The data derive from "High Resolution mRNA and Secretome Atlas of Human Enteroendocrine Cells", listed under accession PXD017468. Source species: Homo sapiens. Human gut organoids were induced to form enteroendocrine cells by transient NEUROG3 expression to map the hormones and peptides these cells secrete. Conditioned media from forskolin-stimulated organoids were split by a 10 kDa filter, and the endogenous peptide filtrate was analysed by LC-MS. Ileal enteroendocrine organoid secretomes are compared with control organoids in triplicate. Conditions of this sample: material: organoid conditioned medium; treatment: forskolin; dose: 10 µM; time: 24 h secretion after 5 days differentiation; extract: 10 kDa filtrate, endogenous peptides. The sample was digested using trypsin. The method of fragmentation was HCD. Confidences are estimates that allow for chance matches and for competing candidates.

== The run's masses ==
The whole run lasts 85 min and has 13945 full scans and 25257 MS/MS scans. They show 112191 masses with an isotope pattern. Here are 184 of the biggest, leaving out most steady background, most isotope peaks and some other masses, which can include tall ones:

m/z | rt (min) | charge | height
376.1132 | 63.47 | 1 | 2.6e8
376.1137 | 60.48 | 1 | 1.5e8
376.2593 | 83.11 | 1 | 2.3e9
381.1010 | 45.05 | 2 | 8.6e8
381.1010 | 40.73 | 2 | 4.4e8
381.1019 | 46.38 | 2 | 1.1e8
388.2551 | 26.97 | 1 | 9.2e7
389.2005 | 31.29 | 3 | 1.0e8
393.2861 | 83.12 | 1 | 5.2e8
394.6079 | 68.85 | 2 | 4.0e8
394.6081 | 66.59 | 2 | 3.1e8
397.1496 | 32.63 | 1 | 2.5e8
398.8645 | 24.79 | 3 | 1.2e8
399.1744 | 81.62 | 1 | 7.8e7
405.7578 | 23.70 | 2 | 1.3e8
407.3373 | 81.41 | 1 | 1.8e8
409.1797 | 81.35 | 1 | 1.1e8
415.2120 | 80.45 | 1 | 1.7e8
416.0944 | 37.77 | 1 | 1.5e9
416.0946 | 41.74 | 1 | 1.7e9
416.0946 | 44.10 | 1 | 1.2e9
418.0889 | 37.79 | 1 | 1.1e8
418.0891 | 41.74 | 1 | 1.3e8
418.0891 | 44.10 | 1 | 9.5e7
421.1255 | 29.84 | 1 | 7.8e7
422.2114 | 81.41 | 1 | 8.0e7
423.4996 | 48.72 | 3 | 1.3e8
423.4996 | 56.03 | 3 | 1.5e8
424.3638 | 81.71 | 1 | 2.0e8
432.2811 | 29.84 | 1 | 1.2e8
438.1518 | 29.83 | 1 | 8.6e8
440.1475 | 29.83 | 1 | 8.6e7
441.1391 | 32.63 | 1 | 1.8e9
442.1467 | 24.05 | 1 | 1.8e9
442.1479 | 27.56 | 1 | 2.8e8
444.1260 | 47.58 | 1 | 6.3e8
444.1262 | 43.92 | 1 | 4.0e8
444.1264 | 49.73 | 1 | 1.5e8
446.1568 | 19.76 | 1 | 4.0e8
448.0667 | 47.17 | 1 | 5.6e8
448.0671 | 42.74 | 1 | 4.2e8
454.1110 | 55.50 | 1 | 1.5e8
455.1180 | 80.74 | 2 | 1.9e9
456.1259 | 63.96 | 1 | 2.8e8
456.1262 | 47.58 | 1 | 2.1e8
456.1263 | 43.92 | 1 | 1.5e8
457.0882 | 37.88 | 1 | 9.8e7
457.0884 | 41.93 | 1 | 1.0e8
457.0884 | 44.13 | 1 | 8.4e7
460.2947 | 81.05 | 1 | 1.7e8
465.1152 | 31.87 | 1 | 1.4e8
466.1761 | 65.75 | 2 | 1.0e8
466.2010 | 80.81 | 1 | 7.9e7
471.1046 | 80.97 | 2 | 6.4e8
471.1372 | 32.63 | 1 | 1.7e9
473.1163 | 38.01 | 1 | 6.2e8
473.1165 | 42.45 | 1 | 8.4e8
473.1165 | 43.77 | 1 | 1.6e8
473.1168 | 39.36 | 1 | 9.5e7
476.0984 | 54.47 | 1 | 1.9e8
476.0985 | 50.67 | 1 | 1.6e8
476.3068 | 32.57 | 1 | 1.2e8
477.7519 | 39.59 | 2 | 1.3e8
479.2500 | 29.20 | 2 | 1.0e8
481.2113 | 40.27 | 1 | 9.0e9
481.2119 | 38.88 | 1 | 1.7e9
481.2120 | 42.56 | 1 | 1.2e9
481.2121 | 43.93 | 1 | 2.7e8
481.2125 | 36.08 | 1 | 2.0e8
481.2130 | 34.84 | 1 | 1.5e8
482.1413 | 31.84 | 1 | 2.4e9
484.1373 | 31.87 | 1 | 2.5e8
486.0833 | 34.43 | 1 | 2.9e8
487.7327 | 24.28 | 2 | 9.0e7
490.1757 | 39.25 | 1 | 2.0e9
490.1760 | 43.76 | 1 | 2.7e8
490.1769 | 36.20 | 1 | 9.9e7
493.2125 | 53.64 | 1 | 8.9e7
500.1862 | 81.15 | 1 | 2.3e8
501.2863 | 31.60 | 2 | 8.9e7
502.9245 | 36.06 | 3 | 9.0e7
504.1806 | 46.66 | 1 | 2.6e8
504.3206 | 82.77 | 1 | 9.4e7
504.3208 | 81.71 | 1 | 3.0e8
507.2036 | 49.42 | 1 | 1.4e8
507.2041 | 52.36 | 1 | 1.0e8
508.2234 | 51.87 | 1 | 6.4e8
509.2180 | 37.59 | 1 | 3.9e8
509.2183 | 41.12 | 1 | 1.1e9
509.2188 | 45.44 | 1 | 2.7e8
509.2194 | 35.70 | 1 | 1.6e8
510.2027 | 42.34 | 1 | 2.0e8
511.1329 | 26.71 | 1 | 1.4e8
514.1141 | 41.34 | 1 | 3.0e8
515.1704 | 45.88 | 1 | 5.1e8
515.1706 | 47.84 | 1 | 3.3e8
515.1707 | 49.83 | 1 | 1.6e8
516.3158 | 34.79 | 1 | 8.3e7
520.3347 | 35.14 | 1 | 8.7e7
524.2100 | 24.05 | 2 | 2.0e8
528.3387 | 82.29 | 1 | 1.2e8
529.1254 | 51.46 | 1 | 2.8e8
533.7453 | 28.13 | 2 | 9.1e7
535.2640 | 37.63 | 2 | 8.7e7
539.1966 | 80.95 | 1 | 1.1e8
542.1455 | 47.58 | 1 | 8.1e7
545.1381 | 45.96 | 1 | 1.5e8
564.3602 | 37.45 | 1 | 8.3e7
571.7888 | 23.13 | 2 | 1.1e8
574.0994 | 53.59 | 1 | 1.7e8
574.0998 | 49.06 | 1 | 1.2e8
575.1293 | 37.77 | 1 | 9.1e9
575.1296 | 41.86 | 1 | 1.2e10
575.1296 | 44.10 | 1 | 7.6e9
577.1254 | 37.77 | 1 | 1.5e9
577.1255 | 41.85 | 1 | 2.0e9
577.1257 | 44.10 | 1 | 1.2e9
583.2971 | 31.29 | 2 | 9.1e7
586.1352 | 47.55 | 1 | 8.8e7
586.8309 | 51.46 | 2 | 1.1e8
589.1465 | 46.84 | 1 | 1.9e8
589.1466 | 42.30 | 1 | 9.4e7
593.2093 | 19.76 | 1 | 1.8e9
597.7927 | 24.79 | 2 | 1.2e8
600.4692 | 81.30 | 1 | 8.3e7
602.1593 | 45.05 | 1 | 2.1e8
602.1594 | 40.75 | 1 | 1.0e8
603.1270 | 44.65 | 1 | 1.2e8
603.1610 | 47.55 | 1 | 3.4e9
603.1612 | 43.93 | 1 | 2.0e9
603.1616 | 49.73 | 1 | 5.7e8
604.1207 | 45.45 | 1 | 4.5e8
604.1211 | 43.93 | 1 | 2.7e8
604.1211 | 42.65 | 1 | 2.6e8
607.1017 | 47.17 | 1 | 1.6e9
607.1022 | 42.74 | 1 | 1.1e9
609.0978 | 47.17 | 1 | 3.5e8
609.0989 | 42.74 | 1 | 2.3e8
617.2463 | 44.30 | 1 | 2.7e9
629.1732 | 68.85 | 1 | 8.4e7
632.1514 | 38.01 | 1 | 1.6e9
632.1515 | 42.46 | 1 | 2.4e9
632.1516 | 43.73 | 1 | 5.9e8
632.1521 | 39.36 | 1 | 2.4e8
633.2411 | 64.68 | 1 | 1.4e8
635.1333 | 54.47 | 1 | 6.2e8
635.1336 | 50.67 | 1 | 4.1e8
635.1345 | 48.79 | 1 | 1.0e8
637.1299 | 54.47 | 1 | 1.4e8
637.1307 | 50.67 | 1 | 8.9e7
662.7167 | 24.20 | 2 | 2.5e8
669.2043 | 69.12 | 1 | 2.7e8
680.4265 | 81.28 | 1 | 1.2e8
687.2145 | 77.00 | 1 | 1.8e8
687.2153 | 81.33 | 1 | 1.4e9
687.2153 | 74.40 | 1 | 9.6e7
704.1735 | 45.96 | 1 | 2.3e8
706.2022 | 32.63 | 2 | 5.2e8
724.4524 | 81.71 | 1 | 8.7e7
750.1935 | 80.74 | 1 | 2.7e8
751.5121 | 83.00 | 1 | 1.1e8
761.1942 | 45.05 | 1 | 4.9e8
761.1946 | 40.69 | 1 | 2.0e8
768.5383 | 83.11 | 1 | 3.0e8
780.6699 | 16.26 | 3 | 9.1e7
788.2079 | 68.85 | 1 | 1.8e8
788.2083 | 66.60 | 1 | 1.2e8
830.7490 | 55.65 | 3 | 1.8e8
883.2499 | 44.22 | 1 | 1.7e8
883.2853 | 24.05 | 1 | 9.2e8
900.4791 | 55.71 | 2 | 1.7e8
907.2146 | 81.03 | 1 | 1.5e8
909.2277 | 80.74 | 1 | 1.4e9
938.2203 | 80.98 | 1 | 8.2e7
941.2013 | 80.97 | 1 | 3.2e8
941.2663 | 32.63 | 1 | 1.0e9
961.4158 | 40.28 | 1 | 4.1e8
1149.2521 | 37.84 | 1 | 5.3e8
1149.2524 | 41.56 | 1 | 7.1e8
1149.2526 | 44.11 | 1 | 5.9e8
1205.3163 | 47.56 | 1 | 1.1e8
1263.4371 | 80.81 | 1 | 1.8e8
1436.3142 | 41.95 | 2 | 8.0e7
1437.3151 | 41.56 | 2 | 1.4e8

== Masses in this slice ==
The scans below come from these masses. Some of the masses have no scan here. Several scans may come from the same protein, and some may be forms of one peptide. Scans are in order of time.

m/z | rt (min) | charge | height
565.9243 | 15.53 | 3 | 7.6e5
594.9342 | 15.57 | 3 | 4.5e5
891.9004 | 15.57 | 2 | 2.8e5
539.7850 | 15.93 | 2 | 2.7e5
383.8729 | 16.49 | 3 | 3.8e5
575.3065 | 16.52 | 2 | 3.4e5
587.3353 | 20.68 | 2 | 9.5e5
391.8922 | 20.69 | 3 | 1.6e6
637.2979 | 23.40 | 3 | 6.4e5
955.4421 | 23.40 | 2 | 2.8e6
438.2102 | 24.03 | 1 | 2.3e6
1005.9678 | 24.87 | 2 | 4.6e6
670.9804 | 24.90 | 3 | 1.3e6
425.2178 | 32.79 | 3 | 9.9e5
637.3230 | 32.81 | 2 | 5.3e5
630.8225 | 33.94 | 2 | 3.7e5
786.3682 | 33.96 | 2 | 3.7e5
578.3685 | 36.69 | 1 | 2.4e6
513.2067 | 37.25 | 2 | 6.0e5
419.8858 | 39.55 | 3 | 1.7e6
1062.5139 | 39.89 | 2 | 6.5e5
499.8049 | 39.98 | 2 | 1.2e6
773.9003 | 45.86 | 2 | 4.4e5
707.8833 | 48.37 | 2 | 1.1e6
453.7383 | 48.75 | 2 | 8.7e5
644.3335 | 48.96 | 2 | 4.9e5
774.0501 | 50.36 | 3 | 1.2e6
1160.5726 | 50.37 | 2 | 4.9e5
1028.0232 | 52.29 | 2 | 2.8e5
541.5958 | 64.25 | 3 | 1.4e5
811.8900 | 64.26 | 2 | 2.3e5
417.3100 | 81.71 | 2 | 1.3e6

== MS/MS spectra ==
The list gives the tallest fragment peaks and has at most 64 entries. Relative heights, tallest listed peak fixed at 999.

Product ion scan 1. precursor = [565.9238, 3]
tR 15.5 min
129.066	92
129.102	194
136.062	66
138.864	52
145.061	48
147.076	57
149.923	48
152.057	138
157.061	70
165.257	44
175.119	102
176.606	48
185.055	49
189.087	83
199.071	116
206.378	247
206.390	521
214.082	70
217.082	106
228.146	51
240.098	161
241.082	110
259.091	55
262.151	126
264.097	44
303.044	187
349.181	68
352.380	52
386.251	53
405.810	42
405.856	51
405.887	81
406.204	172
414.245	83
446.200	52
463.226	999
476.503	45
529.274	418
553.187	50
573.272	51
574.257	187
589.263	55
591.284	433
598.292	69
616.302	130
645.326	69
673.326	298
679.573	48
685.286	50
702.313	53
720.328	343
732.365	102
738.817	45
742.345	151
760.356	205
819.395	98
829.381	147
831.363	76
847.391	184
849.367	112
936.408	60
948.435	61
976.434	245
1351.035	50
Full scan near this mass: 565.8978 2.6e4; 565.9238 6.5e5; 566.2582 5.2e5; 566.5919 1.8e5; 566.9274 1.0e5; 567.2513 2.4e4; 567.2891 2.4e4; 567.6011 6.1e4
Proposed peptide: RASVDSGSSEEQGGSSR
Conf.: secure, 99%
Protein: Polymeric immunoglobulin receptor (PIGR, P01833)
Interpreted peaks: y1 = 175.119 | y2 = 262.151 | y3 = 349.181 | y4 = 406.204 | y5 = 463.226 | y6 = 591.284 | y7 = 720.328 | y8 = 849.367 | y9 = 936.408 | b2 = 228.146 | b4 = 414.245 | b5 = 529.274 | b6 = 616.302 | b7 = 673.326 | b8 = 760.356 | b9 = 847.391 | b10 = 976.434 | y5-17 = 446.200 | y6-18 = 573.272 | y6-17 = 574.257 | y7-18 = 702.313 | y8-18 = 831.363 | b6-18 = 598.292 | b8-18 = 742.345 | b9-18 = 829.381 | a4 = 386.251 | a8 = 732.365 | a9 = 819.395 | a10 = 948.435 | internal-SG = 145.061 | internal-SE-28 = 189.087 | internal-SE-18 = 199.071 | internal-SE = 217.082 | internal-EE-18 = 241.082 | internal-EE = 259.091

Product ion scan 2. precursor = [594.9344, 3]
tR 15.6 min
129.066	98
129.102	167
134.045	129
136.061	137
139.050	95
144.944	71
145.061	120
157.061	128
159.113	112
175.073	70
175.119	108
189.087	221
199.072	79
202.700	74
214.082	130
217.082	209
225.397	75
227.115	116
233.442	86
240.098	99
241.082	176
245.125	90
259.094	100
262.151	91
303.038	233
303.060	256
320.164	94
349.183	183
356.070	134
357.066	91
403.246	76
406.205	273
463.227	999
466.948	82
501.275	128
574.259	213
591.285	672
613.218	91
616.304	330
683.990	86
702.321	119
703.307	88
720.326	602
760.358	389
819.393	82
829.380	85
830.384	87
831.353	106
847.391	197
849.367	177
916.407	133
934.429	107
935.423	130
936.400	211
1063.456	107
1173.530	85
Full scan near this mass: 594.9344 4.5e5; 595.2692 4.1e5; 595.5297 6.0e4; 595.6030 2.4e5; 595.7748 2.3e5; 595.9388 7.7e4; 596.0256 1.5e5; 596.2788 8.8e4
Compared with scan 1, this peptide measures about 87.03 Da heavier. Shared peaks include scan 1's y2, y3, y4, y5, y6, y7, y8 and y9. Moved by the same mass: scan 1's b4 to 501.275 (b5 here), b5 to 616.304 (b6 here), b7 to 760.358 (b8 here), b8 to 847.391 (b9 here), b9 to 934.429 (b10 here).
Proposed peptide: SRASVDSGSSEEQGGSSR
Conf.: secure, 99%
Protein: Polymeric immunoglobulin receptor (PIGR, P01833)
Interpreted peaks: y1 = 175.119 | y2 = 262.151 | y3 = 349.183 | y4 = 406.205 | y5 = 463.227 | y6 = 591.285 | y7 = 720.326 | y8 = 849.367 | y9 = 936.400 | b5 = 501.275 | b6 = 616.304 | b8 = 760.358 | b9 = 847.391 | b10 = 934.429 | b11 = 1063.456 | y2-17 = 245.125 | y6-17 = 574.259 | y7-18 = 702.321 | y7-17 = 703.307 | y8-18 = 831.353 | b2-17 = 227.115 | b9-18 = 829.380 | b10-18 = 916.407 | a9 = 819.393 | internal-SG = 145.061 | internal-SS-18 = 157.061 | internal-SS = 175.073 | internal-SE-28 = 189.087 | internal-SE-18 = 199.072 | internal-SE = 217.082 | internal-EE-18 = 241.082 | internal-EE = 259.094 | b9-18 M+1 = 830.384

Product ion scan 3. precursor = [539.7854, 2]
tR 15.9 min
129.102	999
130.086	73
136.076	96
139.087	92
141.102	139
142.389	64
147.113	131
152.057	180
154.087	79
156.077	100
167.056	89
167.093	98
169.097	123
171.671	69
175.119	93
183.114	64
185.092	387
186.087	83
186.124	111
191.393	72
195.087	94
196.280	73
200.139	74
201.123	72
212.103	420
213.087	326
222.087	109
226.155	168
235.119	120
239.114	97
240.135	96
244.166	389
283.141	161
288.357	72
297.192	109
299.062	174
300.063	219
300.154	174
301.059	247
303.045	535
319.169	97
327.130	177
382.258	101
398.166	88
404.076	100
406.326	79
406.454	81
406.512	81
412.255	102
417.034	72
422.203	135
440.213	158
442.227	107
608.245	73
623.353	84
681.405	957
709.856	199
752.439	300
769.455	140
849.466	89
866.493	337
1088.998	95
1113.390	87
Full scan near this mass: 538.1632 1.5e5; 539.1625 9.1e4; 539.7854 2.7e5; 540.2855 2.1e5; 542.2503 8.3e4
Proposed peptide: DPNAPKRPPS
Conf.: uncertain, 55%
Protein: High mobility group protein B1 (HMGB1, P09429) (or a close relative), if the peptide is right
Interpreted peaks: y3 = 300.154 | y6 = 681.405 | y7 = 752.439 | b2 = 213.087 | b3 = 327.130 | b4 = 398.166 | a2 = 185.092 | internal-PNA = 283.141 | internal-APK = 297.192 | internal-PKR = 382.258

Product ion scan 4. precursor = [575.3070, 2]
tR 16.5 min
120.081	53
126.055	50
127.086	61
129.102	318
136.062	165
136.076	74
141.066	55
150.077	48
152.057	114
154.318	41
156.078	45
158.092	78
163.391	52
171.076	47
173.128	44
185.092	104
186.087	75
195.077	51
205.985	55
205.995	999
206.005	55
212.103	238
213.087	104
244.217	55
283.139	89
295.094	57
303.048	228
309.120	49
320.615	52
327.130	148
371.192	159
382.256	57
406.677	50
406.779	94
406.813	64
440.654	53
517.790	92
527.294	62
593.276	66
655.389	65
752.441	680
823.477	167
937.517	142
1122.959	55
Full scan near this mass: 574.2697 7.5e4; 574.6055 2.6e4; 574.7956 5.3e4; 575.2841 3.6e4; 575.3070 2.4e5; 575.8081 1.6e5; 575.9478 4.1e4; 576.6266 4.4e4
Proposed peptide: DPNAPKRPPSA
Conf.: secure, 99%
Protein: High mobility group protein B1 (HMGB1, P09429) (or a close relative)
Interpreted peaks: y4 = 371.192 | y5 = 527.294 | y6 = 655.389 | y7 = 752.441 | y8 = 823.477 | y9 = 937.517 | y10(2+) = 517.790 | b2 = 213.087 | b3 = 327.130 | b2-18 = 195.077 | b3-18 = 309.120 | a2 = 185.092 | internal-PNA = 283.139 | internal-PKR = 382.256

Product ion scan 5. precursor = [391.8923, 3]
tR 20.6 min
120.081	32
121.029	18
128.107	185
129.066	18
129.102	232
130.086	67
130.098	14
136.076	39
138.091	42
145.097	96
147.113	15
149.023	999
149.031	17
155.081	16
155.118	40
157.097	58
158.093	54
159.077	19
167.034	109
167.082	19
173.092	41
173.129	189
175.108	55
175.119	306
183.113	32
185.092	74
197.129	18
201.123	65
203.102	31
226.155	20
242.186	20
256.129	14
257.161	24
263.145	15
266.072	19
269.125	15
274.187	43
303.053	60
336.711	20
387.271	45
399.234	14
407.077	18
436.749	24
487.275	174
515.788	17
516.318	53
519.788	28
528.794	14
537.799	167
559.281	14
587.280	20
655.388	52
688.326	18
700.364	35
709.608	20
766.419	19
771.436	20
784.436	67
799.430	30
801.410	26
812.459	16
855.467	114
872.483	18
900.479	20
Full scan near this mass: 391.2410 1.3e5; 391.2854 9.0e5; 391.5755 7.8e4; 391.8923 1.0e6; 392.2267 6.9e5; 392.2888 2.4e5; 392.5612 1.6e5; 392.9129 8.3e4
Proposed peptide: VTTAEREIVR
Conf.: secure, 99%
Protein: Actin, alpha skeletal muscle (ACTA1, P68133) (or a close relative)
Interpreted peaks: y1 = 175.119 | y2 = 274.187 | y3 = 387.271 | y4 = 516.318 | y5(2+) = 336.711 | y7(2+) = 436.749 | y8(2+) = 487.275 | y9(2+) = 537.799 | b2 = 201.123 | b8 = 900.479 | y1-17 = 158.093 | y2-17 = 257.161 | y5-17 = 655.388 | y6-17 = 784.436 | y7-17 = 855.467 | y9-18(2+) = 528.794 | b2-18 = 183.113 | a2 = 173.129 | a8 = 872.483 | internal-REI = 399.234

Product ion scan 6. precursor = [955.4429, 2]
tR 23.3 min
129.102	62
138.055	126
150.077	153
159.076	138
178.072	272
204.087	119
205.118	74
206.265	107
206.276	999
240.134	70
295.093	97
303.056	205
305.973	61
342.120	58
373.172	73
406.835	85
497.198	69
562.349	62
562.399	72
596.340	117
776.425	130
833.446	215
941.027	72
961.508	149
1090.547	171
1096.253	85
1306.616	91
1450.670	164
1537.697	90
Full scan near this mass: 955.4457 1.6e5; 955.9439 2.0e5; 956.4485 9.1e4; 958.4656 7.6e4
Proposed peptide: ASVDSGSSEEQGGSSRALVS
Conf.: probable, 90%
Protein: Polymeric immunoglobulin receptor (PIGR, P01833)
Interpreted peaks: y2 = 205.118 | y8 = 776.425 | y9 = 833.446 | y10 = 961.508 | y11 = 1090.547 | y13 = 1306.616 | y15 = 1450.670 | y16 = 1537.697 | b2 = 159.076 | b4 = 373.172 | b3-18 = 240.134

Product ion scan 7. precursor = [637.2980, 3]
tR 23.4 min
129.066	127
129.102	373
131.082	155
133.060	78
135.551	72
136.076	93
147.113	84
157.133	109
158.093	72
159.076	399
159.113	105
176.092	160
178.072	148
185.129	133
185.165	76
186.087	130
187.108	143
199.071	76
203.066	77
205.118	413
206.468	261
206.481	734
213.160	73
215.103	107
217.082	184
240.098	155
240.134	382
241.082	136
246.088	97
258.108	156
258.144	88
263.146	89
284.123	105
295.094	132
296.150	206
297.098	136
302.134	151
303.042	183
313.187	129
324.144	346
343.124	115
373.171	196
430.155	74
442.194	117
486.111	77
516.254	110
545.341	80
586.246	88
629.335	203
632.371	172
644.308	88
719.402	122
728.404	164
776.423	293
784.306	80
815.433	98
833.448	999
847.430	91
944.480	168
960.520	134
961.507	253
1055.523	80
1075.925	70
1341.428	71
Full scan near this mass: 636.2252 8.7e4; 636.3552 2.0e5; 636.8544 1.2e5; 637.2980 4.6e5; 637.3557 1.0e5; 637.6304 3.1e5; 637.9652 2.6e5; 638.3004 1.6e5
Same neutral mass as scan 6, in a different charge state and at about the same time. The peaks in common include that scan's b2, b4, y2, y8, y9 and y10.
Proposed peptide: ASVDSGSSEEQGGSSRALVS
Conf.: secure, 99%
Protein: Polymeric immunoglobulin receptor (PIGR, P01833)
Interpreted peaks: y2 = 205.118 | y5 = 545.341 | y6 = 632.371 | y7 = 719.402 | y8 = 776.423 | y9 = 833.448 | y10 = 961.507 | b2 = 159.076 | b3 = 258.144 | b4 = 373.171 | y2-18 = 187.108 | y9-18 = 815.433 | y10-17 = 944.480 | b3-18 = 240.134 | b5-18 = 442.194 | b7-18 = 586.246 | a2 = 131.082 | internal-SVD-18 = 284.123 | internal-SVD = 302.134

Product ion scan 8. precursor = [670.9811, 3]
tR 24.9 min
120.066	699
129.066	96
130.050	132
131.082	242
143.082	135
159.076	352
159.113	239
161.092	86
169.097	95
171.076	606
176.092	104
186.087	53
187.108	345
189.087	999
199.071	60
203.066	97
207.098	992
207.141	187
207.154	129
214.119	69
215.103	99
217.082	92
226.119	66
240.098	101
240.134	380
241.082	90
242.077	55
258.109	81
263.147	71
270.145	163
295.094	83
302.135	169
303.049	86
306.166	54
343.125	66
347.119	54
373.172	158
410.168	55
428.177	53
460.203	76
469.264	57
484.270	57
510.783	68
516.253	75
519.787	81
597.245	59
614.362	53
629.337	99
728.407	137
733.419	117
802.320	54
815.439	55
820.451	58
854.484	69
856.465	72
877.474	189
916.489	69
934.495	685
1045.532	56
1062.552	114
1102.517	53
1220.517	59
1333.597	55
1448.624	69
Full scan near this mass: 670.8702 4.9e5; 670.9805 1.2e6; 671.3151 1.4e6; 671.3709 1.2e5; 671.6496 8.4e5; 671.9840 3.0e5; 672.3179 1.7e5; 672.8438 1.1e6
Against scan 7, this peptide measures about 101.05 Da heavier. The peaks in common include scan 7's b2 and b4. Shifted by that mass: that scan's y2 to 306.166 (y3 here), y6 to 733.419 (y7 here), y7 to 820.451 (y8 here), y8 to 877.474 (y9 here), y9 to 934.495 (y10 here).
Proposed peptide: ASVDSGSSEEQGGSSRALVST
Conf.: secure, 99%
Protein: Polymeric immunoglobulin receptor (PIGR, P01833)
Interpreted peaks: y1 = 120.066 | y2 = 207.098 | y3 = 306.166 | y7 = 733.419 | y8 = 820.451 | y9 = 877.474 | y10 = 934.495 | y11 = 1062.552 | b2 = 159.076 | b4 = 373.172 | b5 = 460.203 | y2-18 = 189.087 | y10-18 = 916.489 | y11-17 = 1045.532 | b3-18 = 240.134 | b9-18 = 802.320 | a2 = 131.082 | internal-SV-28 = 159.113 | internal-SV-18 = 169.097 | internal-QG = 186.087 | internal-SV = 187.108 | internal-SE-18 = 199.071 | internal-DS = 203.066 | internal-VD = 215.103 | internal-SE = 217.082 | internal-EQ-18 = 240.098 | internal-EQ = 258.109 | internal-SVD = 302.135 | internal-DSGS = 347.119

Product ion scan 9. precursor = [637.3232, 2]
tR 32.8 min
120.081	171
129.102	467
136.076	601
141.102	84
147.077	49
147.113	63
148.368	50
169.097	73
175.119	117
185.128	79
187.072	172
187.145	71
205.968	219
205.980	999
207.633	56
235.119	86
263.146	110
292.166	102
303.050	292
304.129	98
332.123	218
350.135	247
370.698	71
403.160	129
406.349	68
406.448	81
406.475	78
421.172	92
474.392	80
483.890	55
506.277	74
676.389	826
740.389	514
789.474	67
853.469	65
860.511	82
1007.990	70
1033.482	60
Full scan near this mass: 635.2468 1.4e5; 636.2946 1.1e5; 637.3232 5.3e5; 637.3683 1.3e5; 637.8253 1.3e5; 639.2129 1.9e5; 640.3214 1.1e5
Proposed peptide: EGYALPHAIM(ox)R
Conf.: secure, 99%
Protein: Actin, alpha skeletal muscle (ACTA1, P68133) (or a close relative)
Interpreted peaks: y1 = 175.119 | y4 = 506.277 | y6 = 740.389 | y6(2+) = 370.698 | y7 = 853.469 | b2 = 187.072 | b3 = 350.135 | b4 = 421.172 | y6-64 = 676.389 | y7-64 = 789.474 | y8-64 = 860.511 | b3-18 = 332.123 | b4-18 = 403.160 | Imm-Y = 136.076

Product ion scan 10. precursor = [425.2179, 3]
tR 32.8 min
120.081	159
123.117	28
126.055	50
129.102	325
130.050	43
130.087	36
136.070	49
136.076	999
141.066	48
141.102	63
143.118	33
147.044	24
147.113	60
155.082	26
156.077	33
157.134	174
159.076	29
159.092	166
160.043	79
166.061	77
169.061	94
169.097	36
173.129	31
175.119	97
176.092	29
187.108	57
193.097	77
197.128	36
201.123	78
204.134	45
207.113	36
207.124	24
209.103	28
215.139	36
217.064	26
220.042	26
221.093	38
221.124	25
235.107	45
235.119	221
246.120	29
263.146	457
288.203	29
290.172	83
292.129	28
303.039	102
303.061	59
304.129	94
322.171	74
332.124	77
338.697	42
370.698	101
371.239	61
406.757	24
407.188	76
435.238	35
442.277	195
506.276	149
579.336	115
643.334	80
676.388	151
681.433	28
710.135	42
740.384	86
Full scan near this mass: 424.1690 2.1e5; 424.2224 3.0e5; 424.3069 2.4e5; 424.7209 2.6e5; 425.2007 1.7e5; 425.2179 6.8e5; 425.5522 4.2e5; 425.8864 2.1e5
The same neutral mass as scan 9, at another charge and at about the same time. Recurring here: that scan's y1, y4, y6 and y6(2+).
Proposed peptide: EGYALPHAIM(ox)R
Conf.: secure, 99%
Protein: Actin, alpha skeletal muscle (ACTA1, P68133) (or a close relative)
Interpreted peaks: y1 = 175.119 | y3 = 435.238 | y4 = 506.276 | y5 = 643.334 | y5(2+) = 322.171 | y6 = 740.384 | y6(2+) = 370.698 | y3-64 = 371.239 | y4-64 = 442.277 | y5-64 = 579.336 | y5-64(2+) = 290.172 | y6-64 = 676.388 | y6-64(2+) = 338.697 | b2-18 = 169.061 | b3-18 = 332.124 | a2 = 159.076 | internal-GYA = 292.129 | Imm-Y = 136.076

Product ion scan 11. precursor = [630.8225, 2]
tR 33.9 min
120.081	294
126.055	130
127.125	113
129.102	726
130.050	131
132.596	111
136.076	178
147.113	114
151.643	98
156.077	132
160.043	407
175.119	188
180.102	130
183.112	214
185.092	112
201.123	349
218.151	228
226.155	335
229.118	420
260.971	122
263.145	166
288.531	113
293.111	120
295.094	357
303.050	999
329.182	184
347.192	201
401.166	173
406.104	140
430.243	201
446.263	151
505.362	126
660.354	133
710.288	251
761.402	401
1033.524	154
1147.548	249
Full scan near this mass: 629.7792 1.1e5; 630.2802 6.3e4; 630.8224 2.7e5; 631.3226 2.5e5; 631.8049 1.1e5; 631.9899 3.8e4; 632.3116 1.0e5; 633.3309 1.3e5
Proposed peptide: LDGDVTDVVEAK
Conf.: secure, 99%
Protein: Proprotein convertase subtilisin/kexin type 6 (PCSK6, P29122)
Interpreted peaks: y1 = 147.113 | y2 = 218.151 | y3 = 347.192 | y4 = 446.263 | y6 = 660.354 | y7 = 761.402 | y11 = 1147.548 | b2 = 229.118 | b4 = 401.166 | y1-18 = 129.102 | y3-18 = 329.182 | a2 = 201.123

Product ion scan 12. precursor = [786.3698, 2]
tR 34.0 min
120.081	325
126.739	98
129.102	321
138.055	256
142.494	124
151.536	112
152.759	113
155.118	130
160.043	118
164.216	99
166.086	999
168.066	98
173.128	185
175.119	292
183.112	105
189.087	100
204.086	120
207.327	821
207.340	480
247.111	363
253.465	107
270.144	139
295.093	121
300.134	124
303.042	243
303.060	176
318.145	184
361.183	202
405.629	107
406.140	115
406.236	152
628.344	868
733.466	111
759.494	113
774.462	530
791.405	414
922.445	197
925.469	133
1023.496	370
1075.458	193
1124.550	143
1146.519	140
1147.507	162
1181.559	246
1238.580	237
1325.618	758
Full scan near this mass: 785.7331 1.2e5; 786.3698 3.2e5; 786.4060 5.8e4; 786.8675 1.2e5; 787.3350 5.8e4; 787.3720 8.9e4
Proposed peptide: VM(ox)SGGTTMYPGIADR
Conf.: secure, 99%
Protein: Actin, alpha skeletal muscle (ACTA1, P68133)
Interpreted peaks: y1 = 175.119 | y3 = 361.183 | y6 = 628.344 | y7 = 791.405 | y8 = 922.445 | y9 = 1023.496 | y10 = 1124.550 | y11 = 1181.559 | y12 = 1238.580 | y13 = 1325.618 | b2 = 247.111 | b2-64 = 183.112 | b3-64 = 270.144 | internal-YPG = 318.145

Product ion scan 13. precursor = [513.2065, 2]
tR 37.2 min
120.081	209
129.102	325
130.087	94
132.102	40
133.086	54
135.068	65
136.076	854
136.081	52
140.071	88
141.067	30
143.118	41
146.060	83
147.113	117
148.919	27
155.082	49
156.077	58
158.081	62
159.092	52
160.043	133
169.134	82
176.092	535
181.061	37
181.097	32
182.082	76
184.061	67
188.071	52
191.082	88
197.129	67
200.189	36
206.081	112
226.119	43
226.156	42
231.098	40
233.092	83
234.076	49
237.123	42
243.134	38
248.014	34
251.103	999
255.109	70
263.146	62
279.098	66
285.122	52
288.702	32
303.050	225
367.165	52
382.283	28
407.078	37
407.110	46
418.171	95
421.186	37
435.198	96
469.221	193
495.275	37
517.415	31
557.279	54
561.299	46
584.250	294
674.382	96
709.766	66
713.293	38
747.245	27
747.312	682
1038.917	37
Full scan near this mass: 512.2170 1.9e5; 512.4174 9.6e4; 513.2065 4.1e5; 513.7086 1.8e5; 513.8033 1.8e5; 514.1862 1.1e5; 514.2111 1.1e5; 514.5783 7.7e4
Proposed peptide: DYYDRMY
Conf.: probable, 95%
Protein: Heterogeneous nuclear ribonucleoproteins C1/C2 (HNRNPC, P07910)
Interpreted peaks: y1 = 182.082 | y3 = 469.221 | y4 = 584.250 | y5 = 747.312 | b2 = 279.098 | b5 = 713.293 | a2 = 251.103 | internal-YDR = 435.198 | Imm-Y = 136.076

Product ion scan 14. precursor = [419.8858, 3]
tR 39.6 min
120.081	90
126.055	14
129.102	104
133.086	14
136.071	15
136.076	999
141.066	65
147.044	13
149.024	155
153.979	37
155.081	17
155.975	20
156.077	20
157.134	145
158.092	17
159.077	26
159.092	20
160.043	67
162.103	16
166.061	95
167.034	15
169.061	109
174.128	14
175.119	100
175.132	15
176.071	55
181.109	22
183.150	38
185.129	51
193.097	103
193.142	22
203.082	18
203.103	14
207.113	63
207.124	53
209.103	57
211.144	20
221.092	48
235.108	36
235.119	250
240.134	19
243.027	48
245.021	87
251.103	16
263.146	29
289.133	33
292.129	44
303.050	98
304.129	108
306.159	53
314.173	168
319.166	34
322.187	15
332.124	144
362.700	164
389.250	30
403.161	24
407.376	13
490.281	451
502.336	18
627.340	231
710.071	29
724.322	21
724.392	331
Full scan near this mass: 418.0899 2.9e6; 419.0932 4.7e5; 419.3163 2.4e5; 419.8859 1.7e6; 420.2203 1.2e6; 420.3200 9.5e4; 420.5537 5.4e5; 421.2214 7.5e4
Relative to scan 9, this peptide measures about 16.00 Da lighter. The peaks in common include scan 9's y1. Moved by the same mass, divided by the ion's charge: that scan's y4 to 490.281, y6 to 724.392, y6(2+) to 362.700.
Proposed peptide: EGYALPHAIMR
Conf.: secure, 99%
Protein: Actin, alpha skeletal muscle (ACTA1, P68133) (or a close relative)
Interpreted peaks: y1 = 175.119 | y2 = 306.159 | y4 = 490.281 | y5 = 627.340 | y5(2+) = 314.173 | y6 = 724.392 | y6(2+) = 362.700 | y1-17 = 158.092 | y2-17 = 289.133 | b2-18 = 169.061 | b3-18 = 332.124 | b4-18 = 403.161 | a2 = 159.077 | internal-AL-28 = 157.134 | internal-HA-28 = 181.109 | internal-LP-28 = 183.150 | internal-AL = 185.129 | internal-GY-28 = 193.097 | internal-YA-28 = 207.113 | internal-PH-28 = 207.124 | internal-HA = 209.103 | internal-LP = 211.144 | internal-GY = 221.092 | internal-YA = 235.108 | internal-PH = 235.119 | internal-GYA = 292.129 | internal-HAI = 322.187 | Imm-Y = 136.076

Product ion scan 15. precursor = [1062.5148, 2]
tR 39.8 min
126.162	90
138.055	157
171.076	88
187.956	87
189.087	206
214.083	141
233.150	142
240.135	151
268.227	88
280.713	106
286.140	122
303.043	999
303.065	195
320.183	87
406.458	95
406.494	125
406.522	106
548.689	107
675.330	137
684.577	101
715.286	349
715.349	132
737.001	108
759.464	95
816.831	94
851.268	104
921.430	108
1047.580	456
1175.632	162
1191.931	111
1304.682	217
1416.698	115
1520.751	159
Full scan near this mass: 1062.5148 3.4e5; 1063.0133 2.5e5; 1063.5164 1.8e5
Relative to scan 8, the neutral mass is about 113.09 Da heavier. Shifted by that mass: scan 8's y2 to 320.183 (y3 here), y10 to 1047.580 (y11 here), y11 to 1175.632 (y12 here).
Proposed peptide: ASVDSGSSEEQGGSSRALVSTL
Conf.: probable, 90%
Protein: Polymeric immunoglobulin receptor (PIGR, P01833)
Interpreted peaks: y2 = 233.150 | y3 = 320.183 | y7 = 759.464 | y11 = 1047.580 | y12 = 1175.632 | y13 = 1304.682 | y15 = 1520.751 | y14-17 = 1416.698 | b3-18 = 240.135

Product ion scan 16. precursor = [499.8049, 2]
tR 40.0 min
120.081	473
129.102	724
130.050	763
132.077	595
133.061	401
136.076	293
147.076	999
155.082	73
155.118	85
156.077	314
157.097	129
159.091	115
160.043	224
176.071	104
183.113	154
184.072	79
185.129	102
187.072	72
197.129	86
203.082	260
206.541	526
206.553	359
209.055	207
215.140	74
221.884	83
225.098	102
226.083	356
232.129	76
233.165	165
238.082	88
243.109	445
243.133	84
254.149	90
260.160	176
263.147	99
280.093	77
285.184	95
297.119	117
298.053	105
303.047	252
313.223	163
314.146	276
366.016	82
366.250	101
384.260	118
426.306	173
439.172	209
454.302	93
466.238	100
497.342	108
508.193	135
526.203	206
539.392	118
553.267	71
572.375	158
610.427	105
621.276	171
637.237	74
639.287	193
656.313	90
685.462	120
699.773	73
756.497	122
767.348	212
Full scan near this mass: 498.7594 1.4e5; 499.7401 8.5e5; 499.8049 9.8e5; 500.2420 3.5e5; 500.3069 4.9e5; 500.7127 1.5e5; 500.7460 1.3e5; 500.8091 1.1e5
Proposed peptide: NQAIKALLQ
Conf.: secure, 98%
Protein: Myotrophin (MTPN, P58546)
Interpreted peaks: y1 = 147.076 | y2 = 260.160 | y5 = 572.375 | y6 = 685.462 | y7 = 756.497 | b2 = 243.109 | b3 = 314.146 | y1-17 = 130.050 | y2-17 = 243.133 | b2-18 = 225.098 | b2-17 = 226.083 | b3-17 = 297.119 | internal-AIK = 313.223 | internal-AIKA = 384.260 | internal-IKAL = 426.306

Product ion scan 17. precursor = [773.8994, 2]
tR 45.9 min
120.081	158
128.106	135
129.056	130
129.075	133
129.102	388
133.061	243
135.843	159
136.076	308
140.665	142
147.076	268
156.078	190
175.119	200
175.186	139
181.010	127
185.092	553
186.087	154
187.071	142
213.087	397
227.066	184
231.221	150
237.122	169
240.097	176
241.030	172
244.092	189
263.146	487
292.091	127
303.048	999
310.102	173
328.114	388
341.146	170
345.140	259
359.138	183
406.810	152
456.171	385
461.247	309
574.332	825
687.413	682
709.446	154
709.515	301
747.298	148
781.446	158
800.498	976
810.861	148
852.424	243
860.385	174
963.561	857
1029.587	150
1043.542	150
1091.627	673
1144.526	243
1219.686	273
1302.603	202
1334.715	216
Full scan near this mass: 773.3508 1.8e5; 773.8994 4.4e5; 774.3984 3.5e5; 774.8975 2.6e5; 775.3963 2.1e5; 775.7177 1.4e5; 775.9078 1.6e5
Proposed peptide: DPDQQYLILNTAR
Conf.: secure, 99%
Protein: Vacuolar protein sorting-associated protein 35 (VPS35, Q96QK1)
Interpreted peaks: y1 = 175.119 | y4 = 461.247 | y5 = 574.332 | y6 = 687.413 | y7 = 800.498 | y8 = 963.561 | y9 = 1091.627 | y10 = 1219.686 | y11 = 1334.715 | b2 = 213.087 | b3 = 328.114 | b4 = 456.171 | b6 = 747.298 | b7 = 860.385 | b3-18 = 310.102 | a2 = 185.092 | internal-DQ = 244.092 | internal-PDQ = 341.146 | Imm-Y = 136.076

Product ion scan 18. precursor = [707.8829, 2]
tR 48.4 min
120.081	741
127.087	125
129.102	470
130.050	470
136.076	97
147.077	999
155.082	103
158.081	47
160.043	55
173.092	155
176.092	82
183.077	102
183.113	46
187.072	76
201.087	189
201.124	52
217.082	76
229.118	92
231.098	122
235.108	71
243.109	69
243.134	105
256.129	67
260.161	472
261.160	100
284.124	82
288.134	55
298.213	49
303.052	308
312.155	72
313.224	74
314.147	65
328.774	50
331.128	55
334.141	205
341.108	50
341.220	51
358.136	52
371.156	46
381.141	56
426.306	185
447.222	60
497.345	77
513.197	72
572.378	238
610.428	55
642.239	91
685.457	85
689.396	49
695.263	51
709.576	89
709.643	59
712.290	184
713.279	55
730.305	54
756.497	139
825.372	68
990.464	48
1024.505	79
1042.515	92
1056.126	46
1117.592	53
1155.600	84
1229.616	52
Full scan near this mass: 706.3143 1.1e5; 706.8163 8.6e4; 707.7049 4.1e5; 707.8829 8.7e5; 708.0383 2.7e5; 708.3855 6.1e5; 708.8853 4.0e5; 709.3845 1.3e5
Relative to scan 16, this peptide measures about 416.16 Da heavier. Shared peaks include that scan's y1, y2, y5, y6 and y7. Shifted by that mass: that scan's b3 to 730.305 (b7 here).
Proposed peptide: EATDNQAIKALLQ
Conf.: secure, 99%
Protein: Myotrophin (MTPN, P58546)
Interpreted peaks: y1 = 147.077 | y2 = 260.161 | y5 = 572.378 | y6 = 685.457 | y7 = 756.497 | b2 = 201.087 | b7 = 730.305 | b10 = 1042.515 | b11 = 1155.600 | y1-17 = 130.050 | y2-17 = 243.134 | b2-18 = 183.077 | b3-18 = 284.124 | b5-18 = 513.197 | b6-17 = 642.239 | b7-18 = 712.290 | b7-17 = 713.279 | b8-18 = 825.372 | b10-18 = 1024.505 | a2 = 173.092 | internal-TD = 217.082 | internal-NQ = 243.109 | internal-ALL = 298.213 | internal-AIK = 313.224 | internal-NQA = 314.147 | internal-DNQ = 358.136 | internal-IKAL = 426.306

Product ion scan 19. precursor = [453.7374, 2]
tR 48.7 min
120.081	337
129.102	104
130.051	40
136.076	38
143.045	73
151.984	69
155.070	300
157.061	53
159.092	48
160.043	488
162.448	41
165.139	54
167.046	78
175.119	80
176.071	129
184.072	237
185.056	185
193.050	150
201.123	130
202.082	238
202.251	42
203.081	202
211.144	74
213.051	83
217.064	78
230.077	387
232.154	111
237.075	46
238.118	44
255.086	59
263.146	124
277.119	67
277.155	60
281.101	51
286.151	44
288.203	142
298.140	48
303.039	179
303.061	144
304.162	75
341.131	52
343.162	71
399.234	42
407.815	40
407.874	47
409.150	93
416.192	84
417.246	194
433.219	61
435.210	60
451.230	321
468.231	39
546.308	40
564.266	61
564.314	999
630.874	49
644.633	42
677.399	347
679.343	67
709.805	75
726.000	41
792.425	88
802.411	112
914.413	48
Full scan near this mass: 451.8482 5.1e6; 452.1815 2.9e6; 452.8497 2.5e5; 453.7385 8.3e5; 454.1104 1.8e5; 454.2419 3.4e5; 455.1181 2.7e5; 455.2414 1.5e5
Proposed peptide: NDLIEFR
Conf.: secure, 98%
Protein: Dynein axonemal heavy chain 5 (DNAH5, Q8TE73)
Interpreted peaks: y1 = 175.119 | y3 = 451.230 | y4 = 564.314 | y5 = 677.399 | y6 = 792.425 | b2 = 230.077 | b3 = 343.162 | y3-18 = 433.219 | y4-18 = 546.308 | b2-17 = 213.051 | a2 = 202.082 | Imm-F = 120.081

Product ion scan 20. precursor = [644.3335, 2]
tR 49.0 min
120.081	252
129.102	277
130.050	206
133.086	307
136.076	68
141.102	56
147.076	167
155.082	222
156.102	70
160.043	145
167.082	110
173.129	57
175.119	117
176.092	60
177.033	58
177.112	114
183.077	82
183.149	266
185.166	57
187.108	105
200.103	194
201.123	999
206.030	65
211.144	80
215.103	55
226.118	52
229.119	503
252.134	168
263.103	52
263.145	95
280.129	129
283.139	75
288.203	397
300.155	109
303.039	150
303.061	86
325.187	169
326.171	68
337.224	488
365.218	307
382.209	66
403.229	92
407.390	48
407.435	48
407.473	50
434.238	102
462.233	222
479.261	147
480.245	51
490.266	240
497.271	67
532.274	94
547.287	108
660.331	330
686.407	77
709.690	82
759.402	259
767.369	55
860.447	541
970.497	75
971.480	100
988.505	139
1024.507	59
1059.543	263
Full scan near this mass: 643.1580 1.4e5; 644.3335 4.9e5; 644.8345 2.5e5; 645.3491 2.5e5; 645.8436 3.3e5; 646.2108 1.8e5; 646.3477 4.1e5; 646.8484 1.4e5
Proposed peptide: DIAQTVQEDLR
Conf.: secure, 99%
Protein: Ras GTPase-activating protein-binding protein 1 (G3BP1, Q13283)
Interpreted peaks: y1 = 175.119 | y2 = 288.203 | y3 = 403.229 | y4 = 532.274 | y5 = 660.331 | y6 = 759.402 | y7 = 860.447 | y8 = 988.505 | y9 = 1059.543 | b2 = 229.119 | b3 = 300.155 | y8-18 = 970.497 | y8-17 = 971.480 | a2 = 201.123

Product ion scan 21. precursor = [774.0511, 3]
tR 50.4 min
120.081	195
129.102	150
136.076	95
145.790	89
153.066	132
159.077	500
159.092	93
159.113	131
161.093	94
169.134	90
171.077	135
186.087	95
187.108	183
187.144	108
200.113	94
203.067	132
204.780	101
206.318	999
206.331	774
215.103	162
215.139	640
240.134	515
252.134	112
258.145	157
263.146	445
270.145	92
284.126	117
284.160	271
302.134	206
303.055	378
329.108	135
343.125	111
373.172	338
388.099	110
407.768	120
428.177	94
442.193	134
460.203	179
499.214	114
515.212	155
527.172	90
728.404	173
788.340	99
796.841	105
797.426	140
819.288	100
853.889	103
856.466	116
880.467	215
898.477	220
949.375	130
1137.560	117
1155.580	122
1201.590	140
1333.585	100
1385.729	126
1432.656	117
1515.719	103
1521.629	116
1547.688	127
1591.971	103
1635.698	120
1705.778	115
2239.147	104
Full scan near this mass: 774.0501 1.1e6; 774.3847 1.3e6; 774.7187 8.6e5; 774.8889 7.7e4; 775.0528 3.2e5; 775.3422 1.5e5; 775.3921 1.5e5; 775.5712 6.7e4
Relative to scan 8, this peptide measures about 309.21 Da heavier. Recurring here: scan 8's b2, b4 and b5.
Proposed peptide: ASVDSGSSEEQGGSSRALVSTLVP
Conf.: probable, 90%
Protein: Polymeric immunoglobulin receptor (PIGR, P01833)
Interpreted peaks: y2 = 215.139 | b2 = 159.077 | b3 = 258.145 | b4 = 373.172 | b5 = 460.203 | b10 = 949.375 | b16 = 1521.629 | b17(2+) = 796.841 | b18 = 1705.778 | b3-18 = 240.134 | b5-18 = 442.193 | b6-18 = 499.214 | internal-SVD-18 = 284.126 | internal-SVD = 302.134

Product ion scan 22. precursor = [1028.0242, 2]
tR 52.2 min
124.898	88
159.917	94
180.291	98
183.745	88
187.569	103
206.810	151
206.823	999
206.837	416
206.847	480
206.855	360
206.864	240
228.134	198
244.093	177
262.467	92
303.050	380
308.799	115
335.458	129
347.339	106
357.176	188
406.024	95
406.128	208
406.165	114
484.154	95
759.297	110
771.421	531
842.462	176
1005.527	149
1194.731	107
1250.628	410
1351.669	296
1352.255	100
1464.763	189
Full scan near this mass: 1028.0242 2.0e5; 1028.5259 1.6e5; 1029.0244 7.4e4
Proposed peptide: LNEFSITGSTYAPEGEVLK
Conf.: probable, 90%
Protein: Sarcoplasmic/endoplasmic reticulum calcium ATPase 1 (ATP2A1, O14983)
Interpreted peaks: y7 = 771.421 | y8 = 842.462 | y9 = 1005.527 | y12 = 1250.628 | y13 = 1351.669 | y14 = 1464.763 | b2 = 228.134 | b3 = 357.176

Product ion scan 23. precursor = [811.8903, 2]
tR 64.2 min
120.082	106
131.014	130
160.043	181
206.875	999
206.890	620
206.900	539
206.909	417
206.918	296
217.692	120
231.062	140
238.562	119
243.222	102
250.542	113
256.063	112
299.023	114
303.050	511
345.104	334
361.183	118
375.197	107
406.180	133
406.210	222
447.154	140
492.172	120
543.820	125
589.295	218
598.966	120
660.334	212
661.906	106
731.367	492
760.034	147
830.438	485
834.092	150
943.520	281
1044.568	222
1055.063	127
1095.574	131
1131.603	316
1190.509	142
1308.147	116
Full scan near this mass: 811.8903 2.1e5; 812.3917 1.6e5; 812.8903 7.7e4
Proposed peptide: DDNFSTIVAAVEEGR
Conf.: secure, 99%
Protein: Sarcoplasmic/endoplasmic reticulum calcium ATPase 1 (ATP2A1, O14983) (or a close relative)
Interpreted peaks: y3 = 361.183 | y5 = 589.295 | y6 = 660.334 | y7 = 731.367 | y8 = 830.438 | y9 = 943.520 | y10 = 1044.568 | y11 = 1131.603 | b2 = 231.062 | b3 = 345.104 | b4 = 492.172 | Imm-F = 120.082

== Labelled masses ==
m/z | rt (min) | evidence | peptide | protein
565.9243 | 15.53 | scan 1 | RASVDSGSSEEQGGSSR | PIGR
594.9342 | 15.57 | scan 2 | SRASVDSGSSEEQGGSSR | PIGR
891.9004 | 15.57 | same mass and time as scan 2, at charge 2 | SRASVDSGSSEEQGGSSR | PIGR
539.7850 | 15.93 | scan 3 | DPNAPKRPPS (uncertain) | HMGB1 (or a close relative), if the peptide is right
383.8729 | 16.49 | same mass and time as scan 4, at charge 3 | DPNAPKRPPSA | HMGB1 (or a close relative)
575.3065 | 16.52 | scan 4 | DPNAPKRPPSA | HMGB1 (or a close relative)
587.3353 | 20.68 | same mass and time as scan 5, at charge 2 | VTTAEREIVR | ACTA1 (or a close relative)
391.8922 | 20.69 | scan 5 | VTTAEREIVR | ACTA1 (or a close relative)
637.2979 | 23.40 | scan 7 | ASVDSGSSEEQGGSSRALVS | PIGR
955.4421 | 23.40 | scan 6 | ASVDSGSSEEQGGSSRALVS | PIGR
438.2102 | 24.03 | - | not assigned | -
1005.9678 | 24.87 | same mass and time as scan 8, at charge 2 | ASVDSGSSEEQGGSSRALVST | PIGR
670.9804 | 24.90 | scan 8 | ASVDSGSSEEQGGSSRALVST | PIGR
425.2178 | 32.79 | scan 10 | EGYALPHAIM(ox)R | ACTA1 (or a close relative)
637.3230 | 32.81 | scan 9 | EGYALPHAIM(ox)R | ACTA1 (or a close relative)
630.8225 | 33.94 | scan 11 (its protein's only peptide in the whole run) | LDGDVTDVVEAK | PCSK6 (rests on one peptide)
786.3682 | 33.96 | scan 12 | VM(ox)SGGTTMYPGIADR | ACTA1
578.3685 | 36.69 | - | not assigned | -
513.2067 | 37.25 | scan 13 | DYYDRMY | HNRNPC
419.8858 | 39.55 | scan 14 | EGYALPHAIMR | ACTA1 (or a close relative)
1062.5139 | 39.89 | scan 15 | ASVDSGSSEEQGGSSRALVSTL | PIGR
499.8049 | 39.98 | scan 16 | NQAIKALLQ | MTPN
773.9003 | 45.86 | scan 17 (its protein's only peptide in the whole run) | DPDQQYLILNTAR | VPS35 (rests on one peptide)
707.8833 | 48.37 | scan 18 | EATDNQAIKALLQ | MTPN
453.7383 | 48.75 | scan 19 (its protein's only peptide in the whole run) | NDLIEFR | DNAH5 (rests on one peptide)
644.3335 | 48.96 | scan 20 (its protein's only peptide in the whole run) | DIAQTVQEDLR | G3BP1 (rests on one peptide)
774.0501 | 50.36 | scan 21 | ASVDSGSSEEQGGSSRALVSTLVP | PIGR
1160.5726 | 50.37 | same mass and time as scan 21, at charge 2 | ASVDSGSSEEQGGSSRALVSTLVP | PIGR
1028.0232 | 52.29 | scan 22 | LNEFSITGSTYAPEGEVLK | ATP2A1
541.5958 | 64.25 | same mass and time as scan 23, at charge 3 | DDNFSTIVAAVEEGR | ATP2A1 (or a close relative)
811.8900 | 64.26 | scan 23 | DDNFSTIVAAVEEGR | ATP2A1 (or a close relative)
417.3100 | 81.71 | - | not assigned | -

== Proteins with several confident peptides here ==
- Scans 1, 2, 6, 7, 8, 15 and 21: 6 peptides of Polymeric immunoglobulin receptor (PIGR, P01833). These scans cover residues 621-646 of its 764 residues.
- Scans 5, 9, 10, 12 and 14: 3 peptides of Actin, alpha skeletal muscle (ACTA1, P68133). These scans cover residues 169-179, 203-212 and 300-314 of its 377 residues. 2 of the peptides could also come from a close relative.
- Scans 16 and 18: 2 peptides of Myotrophin (MTPN, P58546). These scans cover residues 106-118 of its 118 residues.
- Scans 22 and 23: 2 peptides of Sarcoplasmic/endoplasmic reticulum calcium ATPase 1 (ATP2A1, O14983). These scans cover residues 379-397 and 737-751 of its 1001 residues. 1 of the peptides could also come from a close relative.